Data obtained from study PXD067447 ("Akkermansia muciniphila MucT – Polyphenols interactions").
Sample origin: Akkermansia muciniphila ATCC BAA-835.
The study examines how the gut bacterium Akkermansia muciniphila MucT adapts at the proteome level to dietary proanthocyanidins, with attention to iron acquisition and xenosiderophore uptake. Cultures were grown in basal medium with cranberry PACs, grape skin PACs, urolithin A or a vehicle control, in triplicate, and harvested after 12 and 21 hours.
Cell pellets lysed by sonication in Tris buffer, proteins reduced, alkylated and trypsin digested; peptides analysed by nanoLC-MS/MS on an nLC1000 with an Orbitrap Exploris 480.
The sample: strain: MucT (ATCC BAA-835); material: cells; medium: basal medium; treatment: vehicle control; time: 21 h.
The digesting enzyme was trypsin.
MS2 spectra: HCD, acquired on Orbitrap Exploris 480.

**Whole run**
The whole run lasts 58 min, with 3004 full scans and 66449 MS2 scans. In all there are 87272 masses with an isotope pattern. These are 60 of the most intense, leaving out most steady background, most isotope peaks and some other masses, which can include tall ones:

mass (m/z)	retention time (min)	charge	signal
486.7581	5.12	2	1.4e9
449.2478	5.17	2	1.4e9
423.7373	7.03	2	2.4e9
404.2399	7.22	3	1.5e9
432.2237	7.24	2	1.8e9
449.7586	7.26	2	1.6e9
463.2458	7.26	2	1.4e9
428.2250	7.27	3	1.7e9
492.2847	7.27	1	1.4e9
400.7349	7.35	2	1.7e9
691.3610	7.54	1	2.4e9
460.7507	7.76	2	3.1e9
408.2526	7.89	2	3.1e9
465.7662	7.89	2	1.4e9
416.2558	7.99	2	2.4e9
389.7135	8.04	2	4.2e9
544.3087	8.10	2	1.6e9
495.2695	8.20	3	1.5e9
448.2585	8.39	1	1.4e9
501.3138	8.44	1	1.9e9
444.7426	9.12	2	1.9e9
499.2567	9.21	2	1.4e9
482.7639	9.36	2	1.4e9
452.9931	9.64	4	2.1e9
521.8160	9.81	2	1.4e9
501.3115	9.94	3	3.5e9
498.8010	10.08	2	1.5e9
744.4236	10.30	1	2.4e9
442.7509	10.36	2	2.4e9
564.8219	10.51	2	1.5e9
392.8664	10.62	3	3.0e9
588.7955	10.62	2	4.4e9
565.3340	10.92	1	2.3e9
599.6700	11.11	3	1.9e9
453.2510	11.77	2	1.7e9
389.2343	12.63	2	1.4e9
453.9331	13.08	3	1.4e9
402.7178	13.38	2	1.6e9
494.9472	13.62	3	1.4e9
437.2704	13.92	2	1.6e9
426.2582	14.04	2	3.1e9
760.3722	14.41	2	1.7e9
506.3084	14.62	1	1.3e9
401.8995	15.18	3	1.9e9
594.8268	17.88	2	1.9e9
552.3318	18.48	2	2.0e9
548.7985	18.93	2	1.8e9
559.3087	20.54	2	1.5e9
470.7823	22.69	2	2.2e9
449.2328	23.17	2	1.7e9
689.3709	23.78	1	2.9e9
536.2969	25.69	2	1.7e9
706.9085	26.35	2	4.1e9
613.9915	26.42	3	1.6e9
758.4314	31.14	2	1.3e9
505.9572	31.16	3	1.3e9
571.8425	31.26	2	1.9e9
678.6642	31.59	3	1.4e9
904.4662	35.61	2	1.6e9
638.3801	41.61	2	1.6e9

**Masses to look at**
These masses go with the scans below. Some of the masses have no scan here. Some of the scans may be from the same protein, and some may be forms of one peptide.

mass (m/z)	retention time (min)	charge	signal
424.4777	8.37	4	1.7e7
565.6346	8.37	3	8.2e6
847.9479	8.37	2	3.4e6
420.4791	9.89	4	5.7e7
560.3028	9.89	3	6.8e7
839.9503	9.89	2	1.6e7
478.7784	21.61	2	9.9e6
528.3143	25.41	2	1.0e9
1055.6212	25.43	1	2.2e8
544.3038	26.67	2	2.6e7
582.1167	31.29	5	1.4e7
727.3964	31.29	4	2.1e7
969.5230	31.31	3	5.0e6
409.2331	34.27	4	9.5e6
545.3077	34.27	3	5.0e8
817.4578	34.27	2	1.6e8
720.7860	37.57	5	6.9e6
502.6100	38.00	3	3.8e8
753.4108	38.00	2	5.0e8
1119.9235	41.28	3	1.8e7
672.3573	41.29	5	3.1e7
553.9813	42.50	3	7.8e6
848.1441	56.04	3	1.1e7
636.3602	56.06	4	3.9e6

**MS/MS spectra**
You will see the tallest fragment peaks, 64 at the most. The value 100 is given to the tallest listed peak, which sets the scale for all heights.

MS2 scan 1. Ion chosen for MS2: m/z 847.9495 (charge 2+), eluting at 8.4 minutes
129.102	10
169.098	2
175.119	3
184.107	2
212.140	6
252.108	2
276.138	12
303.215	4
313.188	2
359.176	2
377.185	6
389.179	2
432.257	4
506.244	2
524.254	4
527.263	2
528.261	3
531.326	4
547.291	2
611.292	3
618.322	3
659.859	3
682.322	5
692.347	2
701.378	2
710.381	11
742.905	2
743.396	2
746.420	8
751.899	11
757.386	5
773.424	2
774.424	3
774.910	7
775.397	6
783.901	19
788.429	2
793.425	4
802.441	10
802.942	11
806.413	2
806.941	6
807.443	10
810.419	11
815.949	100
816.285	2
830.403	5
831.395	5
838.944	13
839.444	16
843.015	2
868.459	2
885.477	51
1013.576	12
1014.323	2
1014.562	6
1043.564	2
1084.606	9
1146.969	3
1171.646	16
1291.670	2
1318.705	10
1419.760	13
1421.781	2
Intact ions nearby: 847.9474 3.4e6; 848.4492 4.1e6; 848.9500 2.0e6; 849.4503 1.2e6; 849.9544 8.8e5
Best match: M[Oxidation]KTFSAKPQEVERK [99%]
Protein: Large ribosomal subunit protein uL13 (rplM, B2URH4)
Annotated peaks: 129.102 [y1-18]; 212.140 [b2-64]; 276.138 [b2]; 303.215 [y2]; 313.188 [b3-64]; 359.176 [b3-18]; 377.185 [b3]; 432.257 [y3]; 506.244 [b4-18]; 524.254 [b4]; 531.326 [y4]; 547.291 [b5-64]; 611.292 [b5]; 618.322 [b6-64]; 659.859 [y11^2]; 682.322 [b6]; 701.378 [y12-18^2]; 710.381 [y12^2]; 746.420 [b7-64]; 774.424 [y13^2]; 788.429 [y6]; 810.419 [b7]; 815.949 [precursor-64^2]; 838.944 [precursor-18^2]; 839.444 [precursor-17^2]; 868.459 [y7-17]; 885.477 [y7]; 1013.576 [y8]; 1084.606 [y9]; 1171.646 [y10]; 1318.705 [y11]; 1419.760 [y12]

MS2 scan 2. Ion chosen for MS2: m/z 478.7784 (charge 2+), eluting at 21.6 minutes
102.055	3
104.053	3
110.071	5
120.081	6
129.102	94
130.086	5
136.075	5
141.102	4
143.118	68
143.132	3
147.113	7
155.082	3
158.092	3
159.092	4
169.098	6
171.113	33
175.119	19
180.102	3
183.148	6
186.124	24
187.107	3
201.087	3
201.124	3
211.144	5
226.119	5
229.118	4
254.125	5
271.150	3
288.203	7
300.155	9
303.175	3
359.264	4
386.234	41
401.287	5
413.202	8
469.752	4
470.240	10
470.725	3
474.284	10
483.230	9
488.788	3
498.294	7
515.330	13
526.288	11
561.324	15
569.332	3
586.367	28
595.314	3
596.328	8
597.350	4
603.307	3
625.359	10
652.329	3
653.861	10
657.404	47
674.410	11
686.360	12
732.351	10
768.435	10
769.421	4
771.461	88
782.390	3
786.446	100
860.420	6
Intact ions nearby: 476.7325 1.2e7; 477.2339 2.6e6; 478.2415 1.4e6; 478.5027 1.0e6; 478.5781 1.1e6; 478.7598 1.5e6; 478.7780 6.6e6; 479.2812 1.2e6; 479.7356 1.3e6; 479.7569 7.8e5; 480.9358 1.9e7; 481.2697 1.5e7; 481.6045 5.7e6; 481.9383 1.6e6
Best match: AVEAANILR [99%]
Protein: Large ribosomal subunit protein uL13 (rplM, B2URH4)
Annotated peaks: 102.055 [E immonium]; 143.118 [a2]; 158.092 [y1-17]; 171.113 [b2]; 175.119 [y1]; 201.087 [int. EA]; 201.124 [int. VE-28]; 229.118 [int. VE]; 288.203 [y2]; 300.155 [b3]; 401.287 [y3]; 515.330 [y4]; 586.367 [y5]; 652.329 [b7-17]; 657.404 [y6]; 768.435 [y7-18]; 769.421 [y7-17]; 786.446 [y7]

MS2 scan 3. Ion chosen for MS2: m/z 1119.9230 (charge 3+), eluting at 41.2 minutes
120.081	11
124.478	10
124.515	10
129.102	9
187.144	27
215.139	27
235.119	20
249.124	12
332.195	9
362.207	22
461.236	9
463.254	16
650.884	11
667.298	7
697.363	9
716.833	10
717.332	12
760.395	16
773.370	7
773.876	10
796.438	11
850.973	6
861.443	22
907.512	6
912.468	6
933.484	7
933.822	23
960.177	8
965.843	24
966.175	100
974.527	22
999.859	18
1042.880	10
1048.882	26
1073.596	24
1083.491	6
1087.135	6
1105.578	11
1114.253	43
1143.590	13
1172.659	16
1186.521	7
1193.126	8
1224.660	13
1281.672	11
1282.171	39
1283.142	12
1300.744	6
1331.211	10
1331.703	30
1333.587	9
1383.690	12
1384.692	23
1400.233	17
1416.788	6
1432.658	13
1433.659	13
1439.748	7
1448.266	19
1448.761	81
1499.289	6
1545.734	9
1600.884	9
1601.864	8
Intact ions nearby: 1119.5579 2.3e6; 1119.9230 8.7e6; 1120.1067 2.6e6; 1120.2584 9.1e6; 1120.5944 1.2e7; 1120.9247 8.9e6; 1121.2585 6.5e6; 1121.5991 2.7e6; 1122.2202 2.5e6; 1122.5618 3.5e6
Best match: TIFTPHVDCGDFVIIVNADKVVLTGNKENAK [99%]
Protein: Large ribosomal subunit protein uL13 (rplM, B2URH4)
Annotated peaks: 120.081 [F immonium]; 129.102 [y1-18]; 187.144 [a2]; 215.139 [b2]; 235.119 [int. PH]; 249.124 [int. FT]; 332.195 [y3]; 362.207 [b3]; 461.236 [y4]; 463.254 [b4]; 650.884 [y12^2]; 667.298 [b12^2]; 697.363 [b6]; 716.833 [b13^2]; 717.332 [b13^2 M+1]; 760.395 [y7]; 773.370 [b14^2]; 773.876 [b14^2 M+1]; 796.438 [b7]; 861.443 [y8]; 974.527 [y9]; 1073.596 [y10]; 1114.253 [precursor-17^3]; 1172.659 [y11]; 1186.521 [b11]; 1281.672 [y24^2]; 1331.211 [y25^2]; 1331.703 [y25^2 M+1]; 1333.587 [b12]; 1432.658 [b13]; 1433.659 [b13 M+1]; 1439.748 [y27-17^2]; 1448.266 [y27^2]; 1545.734 [b14]; 1600.884 [y15]

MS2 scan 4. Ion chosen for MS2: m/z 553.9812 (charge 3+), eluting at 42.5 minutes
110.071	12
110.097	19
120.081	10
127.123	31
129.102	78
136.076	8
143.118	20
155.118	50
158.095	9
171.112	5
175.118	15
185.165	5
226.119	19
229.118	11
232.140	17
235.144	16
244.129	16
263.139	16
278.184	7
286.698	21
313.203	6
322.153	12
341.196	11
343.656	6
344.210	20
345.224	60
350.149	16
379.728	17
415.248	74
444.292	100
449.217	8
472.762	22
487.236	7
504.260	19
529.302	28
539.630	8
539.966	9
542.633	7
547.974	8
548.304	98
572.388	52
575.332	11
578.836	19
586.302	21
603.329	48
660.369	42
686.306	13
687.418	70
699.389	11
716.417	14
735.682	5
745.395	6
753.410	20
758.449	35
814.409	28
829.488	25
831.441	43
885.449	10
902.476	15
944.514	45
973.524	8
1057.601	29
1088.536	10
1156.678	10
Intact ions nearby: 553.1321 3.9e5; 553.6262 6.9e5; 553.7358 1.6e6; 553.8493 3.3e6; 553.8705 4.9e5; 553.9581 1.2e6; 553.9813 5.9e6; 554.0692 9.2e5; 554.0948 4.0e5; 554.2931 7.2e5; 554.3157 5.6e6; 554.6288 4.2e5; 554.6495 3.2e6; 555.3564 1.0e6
Best match: [Delta:H(2)C(2)]-KWYVIDAADKVLGR [90%]
Protein: Large ribosomal subunit protein uL13 (rplM, B2URH4)
Annotated peaks: 127.123 [a1]; 136.076 [Y immonium]; 143.118 [int. LG-28]; 155.118 [b1]; 158.095 [y1-17]; 171.112 [int. LG]; 175.118 [y1]; 229.118 [int. ID]; 232.140 [y2]; 235.144 [int. YV-28]; 244.129 [int. DK]; 263.139 [int. YV]; 278.184 [y5-17^2]; 286.698 [y5^2]; 313.203 [a2]; 322.153 [int. WY-28]; 341.196 [b2]; 344.210 [y6^2]; 345.224 [y3]; 350.149 [int. WY]; 379.728 [y7^2]; 415.248 [y8^2]; 444.292 [y4]; 449.217 [int. WYV]; 472.762 [y9^2]; 487.236 [b3-17]; 504.260 [b3]; 529.302 [y10^2]; 547.974 [precursor-18^3]; 548.304 [precursor-17^3]; 572.388 [y5]; 575.332 [a4]; 578.836 [y11^2]; 586.302 [b4-17]; 603.329 [b4]; 660.369 [y12^2]; 687.418 [y6]; 699.389 [b5-17]; 716.417 [b5]; 753.410 [y13^2]; 758.449 [y7]; 814.409 [b6-17]; 829.488 [y8]; 831.441 [b6]; 885.449 [b7-17]; 902.476 [b7]; 944.514 [y9]; 1057.601 [y10]; 1088.536 [b9]; 1156.678 [y11]

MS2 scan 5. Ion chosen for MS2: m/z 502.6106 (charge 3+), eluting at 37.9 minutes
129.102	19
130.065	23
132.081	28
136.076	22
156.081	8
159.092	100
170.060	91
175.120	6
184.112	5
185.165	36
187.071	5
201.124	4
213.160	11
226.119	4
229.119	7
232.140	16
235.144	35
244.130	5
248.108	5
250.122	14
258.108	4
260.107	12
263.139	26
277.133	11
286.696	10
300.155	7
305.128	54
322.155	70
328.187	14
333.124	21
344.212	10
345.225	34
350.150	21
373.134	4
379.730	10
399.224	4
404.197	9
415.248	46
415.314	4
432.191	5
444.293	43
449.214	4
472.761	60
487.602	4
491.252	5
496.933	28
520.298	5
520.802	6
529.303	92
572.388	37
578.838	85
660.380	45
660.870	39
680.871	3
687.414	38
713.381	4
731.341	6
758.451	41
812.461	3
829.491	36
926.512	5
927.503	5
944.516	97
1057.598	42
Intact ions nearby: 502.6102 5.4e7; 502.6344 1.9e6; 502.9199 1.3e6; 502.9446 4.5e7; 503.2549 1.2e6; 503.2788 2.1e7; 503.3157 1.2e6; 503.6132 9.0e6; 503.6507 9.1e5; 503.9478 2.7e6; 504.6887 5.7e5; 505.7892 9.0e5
Relative to scan 4, the neutral mass is about 154.11 Da lighter. Shared peaks include scan 4's y7^2, y8, y8^2, y9, y9^2, y10, y10^2 and y11^2. Shifted by that mass: scan 4's b3 to 350.150 (b2 here), b4 to 449.214 (b3 here).
Best match: WYVIDAADKVLGR [99%]
Protein: Large ribosomal subunit protein uL13 (rplM, B2URH4)
Annotated peaks: 136.076 [Y immonium]; 159.092 [W immonium]; 175.120 [y1]; 185.165 [int. VI-28]; 187.071 [int. DA]; 201.124 [int. ID-28]; 213.160 [int. VI]; 229.119 [int. ID]; 232.140 [y2]; 235.144 [int. YV-28]; 244.130 [int. DK]; 258.108 [int. DAA]; 263.139 [int. YV]; 286.696 [y5^2]; 300.155 [int. IDA]; 322.155 [a2]; 328.187 [int. VID]; 344.212 [y6^2]; 345.225 [y3]; 350.150 [b2]; 373.134 [int. DAAD]; 379.730 [y7^2]; 399.224 [int. VIDA]; 415.248 [y8^2]; 444.293 [y4]; 449.214 [b3]; 472.761 [y9^2]; 491.252 [int. YVID]; 496.933 [precursor-17^3]; 520.298 [y10-18^2]; 520.802 [y10-18^2 M+1]; 529.303 [y10^2]; 572.388 [y5]; 578.838 [y11^2]; 687.414 [y6]; 758.451 [y7]; 812.461 [y8-17]; 829.491 [y8]; 926.512 [y9-18]; 944.516 [y9]; 1057.598 [y10]

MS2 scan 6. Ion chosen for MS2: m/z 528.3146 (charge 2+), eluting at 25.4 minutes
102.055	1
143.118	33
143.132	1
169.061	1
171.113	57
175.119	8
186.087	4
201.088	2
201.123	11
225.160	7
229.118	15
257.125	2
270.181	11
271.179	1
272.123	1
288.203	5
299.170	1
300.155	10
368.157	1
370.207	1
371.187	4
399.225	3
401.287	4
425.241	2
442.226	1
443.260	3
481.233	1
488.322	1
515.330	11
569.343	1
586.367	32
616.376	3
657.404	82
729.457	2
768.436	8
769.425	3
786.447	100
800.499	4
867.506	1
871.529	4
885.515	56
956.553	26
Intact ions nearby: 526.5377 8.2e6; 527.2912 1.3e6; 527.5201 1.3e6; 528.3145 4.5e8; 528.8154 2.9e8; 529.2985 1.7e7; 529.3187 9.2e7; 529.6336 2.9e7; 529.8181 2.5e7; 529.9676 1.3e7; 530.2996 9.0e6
Against scan 2, the neutral mass is about 99.07 Da heavier. Shared peaks include scan 2's y1, y2, y3, y4, y5, y6 and y7. Moved by the same mass: that scan's b2 to 270.181 (b3 here), b3 to 399.225 (b4 here).
Best match: VAVEAANILR [99%]
Protein: Large ribosomal subunit protein uL13 (rplM, B2URH4)
Annotated peaks: 102.055 [E immonium]; 143.118 [a2]; 171.113 [b2]; 175.119 [y1]; 186.087 [int. AN]; 201.088 [int. EA]; 201.123 [int. VE-28]; 229.118 [int. VE]; 257.125 [int. AAN]; 270.181 [b3]; 271.179 [y2-17]; 272.123 [int. EAA]; 288.203 [y2]; 299.170 [int. ANI]; 300.155 [int. AVE]; 370.207 [int. AANI]; 399.225 [b4]; 401.287 [y3]; 443.260 [y8^2]; 515.330 [y4]; 569.343 [y5-17]; 586.367 [y5]; 657.404 [y6]; 769.425 [y7-17]; 786.447 [y7]; 867.506 [y8-18]; 885.515 [y8]; 956.553 [y9]

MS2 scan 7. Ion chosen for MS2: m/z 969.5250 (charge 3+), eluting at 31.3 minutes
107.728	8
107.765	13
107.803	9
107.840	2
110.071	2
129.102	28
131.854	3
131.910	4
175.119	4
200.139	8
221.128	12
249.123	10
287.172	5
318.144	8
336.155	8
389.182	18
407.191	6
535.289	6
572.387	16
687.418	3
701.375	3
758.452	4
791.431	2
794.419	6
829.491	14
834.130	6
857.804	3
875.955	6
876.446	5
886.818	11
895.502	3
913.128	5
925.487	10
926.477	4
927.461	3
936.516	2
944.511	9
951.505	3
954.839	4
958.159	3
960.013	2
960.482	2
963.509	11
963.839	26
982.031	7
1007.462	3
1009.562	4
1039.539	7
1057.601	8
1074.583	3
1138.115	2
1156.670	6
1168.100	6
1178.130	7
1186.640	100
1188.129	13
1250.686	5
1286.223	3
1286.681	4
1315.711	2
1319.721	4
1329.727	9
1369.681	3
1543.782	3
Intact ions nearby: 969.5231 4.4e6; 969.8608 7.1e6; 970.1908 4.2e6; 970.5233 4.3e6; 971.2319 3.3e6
Compared with scan 5, the neutral mass is about 1400.74 Da heavier. The peaks in common include that scan's y1, y5, y6, y7, y8, y9 and y10.
Best match: TFSAKPQEVERKWYVIDAADKVLGR [99%]
Protein: Large ribosomal subunit protein uL13 (rplM, B2URH4)
Annotated peaks: 175.119 [y1]; 200.139 [int. AK]; 221.128 [a2]; 249.123 [b2]; 287.172 [int. SAK]; 318.144 [b3-18]; 336.155 [b3]; 389.182 [b4-18]; 407.191 [b4]; 535.289 [b5]; 572.387 [y5]; 687.418 [y6]; 701.375 [b12^2]; 758.452 [y7]; 794.419 [b13^2]; 829.491 [y8]; 857.804 [y22^3]; 875.955 [b14^2]; 886.818 [y23^3]; 895.502 [y15^2]; 925.487 [b15^2]; 944.511 [y9]; 951.505 [y16-17^2]; 963.509 [precursor-18^3]; 963.839 [precursor-17^3]; 982.031 [b16^2]; 1009.562 [y17^2]; 1039.539 [b17^2]; 1057.601 [y10]; 1138.115 [y19^2]; 1156.670 [y11]; 1168.100 [b20^2]; 1178.130 [y20-17^2]; 1186.640 [y20^2]; 1250.686 [y21^2]; 1319.721 [y12]; 1329.727 [y23^2]

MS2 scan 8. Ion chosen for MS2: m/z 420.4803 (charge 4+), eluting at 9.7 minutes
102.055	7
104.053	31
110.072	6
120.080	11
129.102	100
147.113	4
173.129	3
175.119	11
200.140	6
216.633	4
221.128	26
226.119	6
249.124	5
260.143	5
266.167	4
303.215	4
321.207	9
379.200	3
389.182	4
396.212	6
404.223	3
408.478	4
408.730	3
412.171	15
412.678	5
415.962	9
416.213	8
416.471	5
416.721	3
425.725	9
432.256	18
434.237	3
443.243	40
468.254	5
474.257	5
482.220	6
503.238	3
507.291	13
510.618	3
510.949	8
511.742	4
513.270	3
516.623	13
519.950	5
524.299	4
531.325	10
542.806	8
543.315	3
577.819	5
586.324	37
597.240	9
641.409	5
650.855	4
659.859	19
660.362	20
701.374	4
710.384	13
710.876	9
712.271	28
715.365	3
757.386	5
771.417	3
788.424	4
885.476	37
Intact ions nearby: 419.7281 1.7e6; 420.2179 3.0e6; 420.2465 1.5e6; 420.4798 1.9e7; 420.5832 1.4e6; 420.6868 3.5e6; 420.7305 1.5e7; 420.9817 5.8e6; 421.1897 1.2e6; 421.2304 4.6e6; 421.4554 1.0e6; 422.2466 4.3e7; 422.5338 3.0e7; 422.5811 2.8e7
Against scan 1, this peptide measures about 15.99 Da lighter. The peaks in common include that scan's y2, y3, y4, y6, y7, y11^2 and y12^2. Shifted by that mass: that scan's b2 to 260.143.
Best match: MKTFSAKPQEVERK [99%]
Protein: Large ribosomal subunit protein uL13 (rplM, B2URH4)
Annotated peaks: 102.055 [E immonium]; 104.053 [M immonium]; 120.080 [F immonium]; 129.102 [y1-18]; 147.113 [y1]; 200.140 [int. AK]; 216.633 [y3^2]; 221.128 [int. TF-28]; 226.119 [int. PQ]; 249.124 [int. TF]; 260.143 [b2]; 266.167 [y4^2]; 303.215 [y2]; 432.256 [y3]; 434.237 [y7-18^2]; 443.243 [y7^2]; 507.291 [y8^2]; 516.623 [y13^3]; 531.325 [y4]; 542.806 [y9^2]; 577.819 [y10-17^2]; 586.324 [y10^2]; 650.855 [y11-18^2]; 659.859 [y11^2]; 660.362 [y5]; 701.374 [y12-18^2]; 710.384 [y12^2]; 788.424 [y6]; 885.476 [y7]

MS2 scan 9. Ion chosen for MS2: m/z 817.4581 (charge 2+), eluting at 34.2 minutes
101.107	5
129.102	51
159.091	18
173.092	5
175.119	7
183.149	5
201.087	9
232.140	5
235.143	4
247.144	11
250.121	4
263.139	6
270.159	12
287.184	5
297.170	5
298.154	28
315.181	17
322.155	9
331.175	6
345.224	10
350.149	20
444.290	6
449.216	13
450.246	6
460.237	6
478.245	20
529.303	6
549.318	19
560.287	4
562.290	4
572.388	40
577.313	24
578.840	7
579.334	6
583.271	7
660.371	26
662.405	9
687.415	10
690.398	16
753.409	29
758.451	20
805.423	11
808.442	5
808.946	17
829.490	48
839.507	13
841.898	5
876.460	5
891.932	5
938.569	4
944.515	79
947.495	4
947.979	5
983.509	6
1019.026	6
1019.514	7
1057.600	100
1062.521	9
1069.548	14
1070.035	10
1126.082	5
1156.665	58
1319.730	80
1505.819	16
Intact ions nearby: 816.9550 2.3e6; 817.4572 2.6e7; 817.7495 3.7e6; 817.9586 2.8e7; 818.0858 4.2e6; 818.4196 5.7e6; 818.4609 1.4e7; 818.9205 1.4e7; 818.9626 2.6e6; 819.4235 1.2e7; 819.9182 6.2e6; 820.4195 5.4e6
Relative to scan 4, the neutral mass is about 26.02 Da lighter. Shared peaks include that scan's y8, y9, y10, y10^2, y11, y11^2, y12^2 and y13^2. Shifted by that mass: that scan's b2 to 315.181, b3 to 478.245, b4 to 577.313, b5 to 690.398, b6 to 805.423.
Best match: KWYVIDAADKVLGR [99%]
Protein: Large ribosomal subunit protein uL13 (rplM, B2URH4)
Annotated peaks: 101.107 [a1]; 159.091 [W immonium]; 175.119 [y1]; 232.140 [y2]; 235.143 [int. YV-28]; 263.139 [int. YV]; 287.184 [a2]; 297.170 [b2-18]; 298.154 [b2-17]; 315.181 [b2]; 322.155 [int. WY-28]; 345.224 [y3]; 350.149 [int. WY]; 444.290 [y4]; 449.216 [int. WYV]; 450.246 [a3]; 460.237 [b3-18]; 478.245 [b3]; 529.303 [y10^2]; 549.318 [a4]; 560.287 [b4-17]; 572.388 [y5]; 577.313 [b4]; 578.840 [y11^2]; 660.371 [y12^2]; 662.405 [a5]; 687.415 [y6]; 690.398 [b5]; 753.409 [y13^2]; 758.451 [y7]; 805.423 [b6]; 808.946 [precursor-17^2]; 829.490 [y8]; 876.460 [b7]; 944.515 [y9]; 947.495 [b8]; 1057.600 [y10]; 1062.521 [b9]; 1156.665 [y11]; 1319.730 [y12]; 1505.819 [y13]

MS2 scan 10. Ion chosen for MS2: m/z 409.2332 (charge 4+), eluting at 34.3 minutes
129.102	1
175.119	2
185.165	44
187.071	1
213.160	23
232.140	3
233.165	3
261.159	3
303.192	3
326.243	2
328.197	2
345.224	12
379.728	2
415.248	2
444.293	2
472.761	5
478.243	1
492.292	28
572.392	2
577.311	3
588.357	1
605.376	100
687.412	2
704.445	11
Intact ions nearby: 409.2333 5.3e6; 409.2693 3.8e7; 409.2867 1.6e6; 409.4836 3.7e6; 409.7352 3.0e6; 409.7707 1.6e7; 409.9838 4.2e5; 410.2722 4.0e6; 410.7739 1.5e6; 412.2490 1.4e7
Same neutral mass as scan 9, at another charge and at about the same time. Recurring here: that scan's b3, b4, y1, y2, y3, y4, y5 and y6.
Best match: KWYVIDAADKVLGR [90%]
Protein: Large ribosomal subunit protein uL13 (rplM, B2URH4)
Annotated peaks: 175.119 [y1]; 232.140 [y2]; 328.197 [y3-17]; 345.224 [y3]; 379.728 [y7^2]; 415.248 [y8^2]; 444.293 [y4]; 472.761 [y9^2]; 478.243 [b3]; 572.392 [y5]; 577.311 [b4]; 687.412 [y6]
Further peaks fit a co-eluting peptide: LVLFLGR/2 at m/z 409.27, with 213.160 [b2]; 326.243 [b3]; 492.292 [y4]; 605.376 [y5]; 704.445 [y6]

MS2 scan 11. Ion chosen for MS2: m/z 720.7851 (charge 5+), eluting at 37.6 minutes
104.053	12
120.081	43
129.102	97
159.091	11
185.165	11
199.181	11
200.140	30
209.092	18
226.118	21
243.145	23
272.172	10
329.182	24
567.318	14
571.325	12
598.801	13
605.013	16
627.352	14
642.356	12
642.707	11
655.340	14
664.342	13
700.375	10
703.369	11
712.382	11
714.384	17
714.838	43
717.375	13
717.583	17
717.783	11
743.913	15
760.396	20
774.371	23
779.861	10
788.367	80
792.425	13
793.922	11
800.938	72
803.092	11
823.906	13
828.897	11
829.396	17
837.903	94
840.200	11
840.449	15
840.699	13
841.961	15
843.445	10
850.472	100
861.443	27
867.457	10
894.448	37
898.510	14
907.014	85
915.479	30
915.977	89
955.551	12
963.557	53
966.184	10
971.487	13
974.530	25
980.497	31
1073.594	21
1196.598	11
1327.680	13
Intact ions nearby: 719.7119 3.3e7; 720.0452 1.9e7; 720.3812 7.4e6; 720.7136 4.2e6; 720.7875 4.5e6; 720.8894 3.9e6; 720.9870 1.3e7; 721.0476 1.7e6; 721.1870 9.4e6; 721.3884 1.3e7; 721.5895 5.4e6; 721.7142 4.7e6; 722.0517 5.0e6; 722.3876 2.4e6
Relative to scan 3, this peptide measures about 242.14 Da heavier. Shared peaks include scan 3's y7, y8, y9 and y10. Moved by the same mass, divided by the ion's charge: scan 3's b12^2 to 788.367 (b14^2 here), b13^2 to 837.903 (b15^2 here), b14^2 to 894.448 (b16^2 here), y4 to 703.369 (y6 here).
Best match: NKTIFTPHVDCGDFVIIVNADKVVLTGNKENAK [90%]
Protein: Large ribosomal subunit protein uL13 (rplM, B2URH4)
Annotated peaks: 120.081 [F immonium]; 129.102 [y1-18]; 200.140 [y2-18]; 226.118 [b2-17]; 243.145 [b2]; 567.318 [y16^3]; 571.325 [y5-18]; 605.013 [y17^3]; 642.707 [y18^3]; 703.369 [y6]; 714.838 [b13^2]; 717.375 [precursor-17^5]; 743.913 [y14^2]; 760.396 [y7]; 779.861 [b14-17^2]; 788.367 [b14^2]; 792.425 [y15-17^2]; 800.938 [y15^2]; 828.897 [b15-18^2]; 829.396 [b15-17^2]; 837.903 [b15^2]; 841.961 [y16-17^2]; 850.472 [y16^2]; 861.443 [y8]; 894.448 [b16^2]; 907.014 [y17^2]; 963.557 [y18^2]; 974.530 [y9]; 1073.594 [y10]

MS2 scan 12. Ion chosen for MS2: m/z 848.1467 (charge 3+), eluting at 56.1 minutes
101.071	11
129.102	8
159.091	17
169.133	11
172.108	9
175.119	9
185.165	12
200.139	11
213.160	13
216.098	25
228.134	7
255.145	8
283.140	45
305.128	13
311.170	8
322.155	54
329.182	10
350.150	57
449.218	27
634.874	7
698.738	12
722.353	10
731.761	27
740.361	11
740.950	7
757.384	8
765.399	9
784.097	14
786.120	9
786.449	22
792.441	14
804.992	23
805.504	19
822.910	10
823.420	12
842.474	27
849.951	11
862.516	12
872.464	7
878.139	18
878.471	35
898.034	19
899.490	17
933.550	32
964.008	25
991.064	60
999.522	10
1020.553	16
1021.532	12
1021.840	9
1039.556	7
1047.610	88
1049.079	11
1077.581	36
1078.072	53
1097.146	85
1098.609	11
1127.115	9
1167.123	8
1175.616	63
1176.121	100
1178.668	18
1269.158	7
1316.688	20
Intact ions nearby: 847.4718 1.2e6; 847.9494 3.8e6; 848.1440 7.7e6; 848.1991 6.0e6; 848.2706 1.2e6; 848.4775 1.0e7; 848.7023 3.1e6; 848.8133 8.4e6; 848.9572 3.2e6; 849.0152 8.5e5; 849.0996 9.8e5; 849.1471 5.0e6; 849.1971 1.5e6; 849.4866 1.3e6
Against scan 5, the neutral mass is about 1036.61 Da heavier. Recurring here: scan 5's b2, b3 and y1. Moved by the same mass, divided by the ion's charge: scan 5's y5^2 to 804.992 (y15^2 here), y6^2 to 862.516 (y16^2 here), y7^2 to 898.034 (y17^2 here), y8^2 to 933.550 (y18^2 here), y9^2 to 991.064 (y19^2 here).
Best match: WYVIDAADKVLGRVAVEAANILR [99%]
Protein: Large ribosomal subunit protein uL13 (rplM, B2URH4)
Annotated peaks: 159.091 [W immonium]; 175.119 [y1]; 185.165 [int. VI-28]; 200.139 [int. NI-28]; 213.160 [int. VI]; 228.134 [int. NI]; 322.155 [a2]; 350.150 [b2]; 449.218 [b3]; 634.874 [y12^2]; 698.738 [y20^3]; 731.761 [y21^3]; 740.950 [y14^2]; 786.120 [y22^3]; 786.449 [y7]; 804.992 [y15^2]; 842.474 [precursor-17^3]; 862.516 [y16^2]; 898.034 [y17^2]; 933.550 [y18^2]; 991.064 [y19^2]; 1047.610 [y20^2]; 1097.146 [y21^2]; 1176.121 [b22-17^2]; 1178.668 [y22^2]

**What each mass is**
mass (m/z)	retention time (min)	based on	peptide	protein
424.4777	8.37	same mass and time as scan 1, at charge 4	M[Oxidation]KTFSAKPQEVERK	rplM
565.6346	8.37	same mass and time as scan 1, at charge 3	M[Oxidation]KTFSAKPQEVERK	rplM
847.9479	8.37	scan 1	M[Oxidation]KTFSAKPQEVERK	rplM
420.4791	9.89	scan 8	MKTFSAKPQEVERK	rplM
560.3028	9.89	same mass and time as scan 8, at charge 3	MKTFSAKPQEVERK	rplM
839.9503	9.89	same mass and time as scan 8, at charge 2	MKTFSAKPQEVERK	rplM
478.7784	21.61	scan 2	AVEAANILR	rplM
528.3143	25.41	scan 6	VAVEAANILR	rplM
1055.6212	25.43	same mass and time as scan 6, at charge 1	VAVEAANILR	rplM
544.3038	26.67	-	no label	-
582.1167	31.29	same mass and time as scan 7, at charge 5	TFSAKPQEVERKWYVIDAADKVLGR	rplM
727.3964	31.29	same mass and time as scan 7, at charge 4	TFSAKPQEVERKWYVIDAADKVLGR	rplM
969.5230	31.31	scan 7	TFSAKPQEVERKWYVIDAADKVLGR	rplM
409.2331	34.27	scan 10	KWYVIDAADKVLGR	rplM
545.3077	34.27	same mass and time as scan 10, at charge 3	KWYVIDAADKVLGR	rplM
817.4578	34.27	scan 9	KWYVIDAADKVLGR	rplM
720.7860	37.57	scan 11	NKTIFTPHVDCGDFVIIVNADKVVLTGNKENAK	rplM
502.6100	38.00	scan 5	WYVIDAADKVLGR	rplM
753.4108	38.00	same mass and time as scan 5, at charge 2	WYVIDAADKVLGR	rplM
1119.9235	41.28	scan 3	TIFTPHVDCGDFVIIVNADKVVLTGNKENAK	rplM
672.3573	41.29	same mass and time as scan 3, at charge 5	TIFTPHVDCGDFVIIVNADKVVLTGNKENAK	rplM
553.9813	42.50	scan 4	[Delta:H(2)C(2)]-KWYVIDAADKVLGR	rplM
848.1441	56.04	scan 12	WYVIDAADKVLGRVAVEAANILR	rplM
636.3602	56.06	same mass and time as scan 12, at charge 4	WYVIDAADKVLGRVAVEAANILR	rplM

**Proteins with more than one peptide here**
- Scans 1, 2, 3, 4, 5, 6, 7, 8, 9, 10, 11 and 12: 9 peptides of Large ribosomal subunit protein uL13 (rplM, B2URH4). These scans cover residues 1-37 and 40-72 of its 142 residues.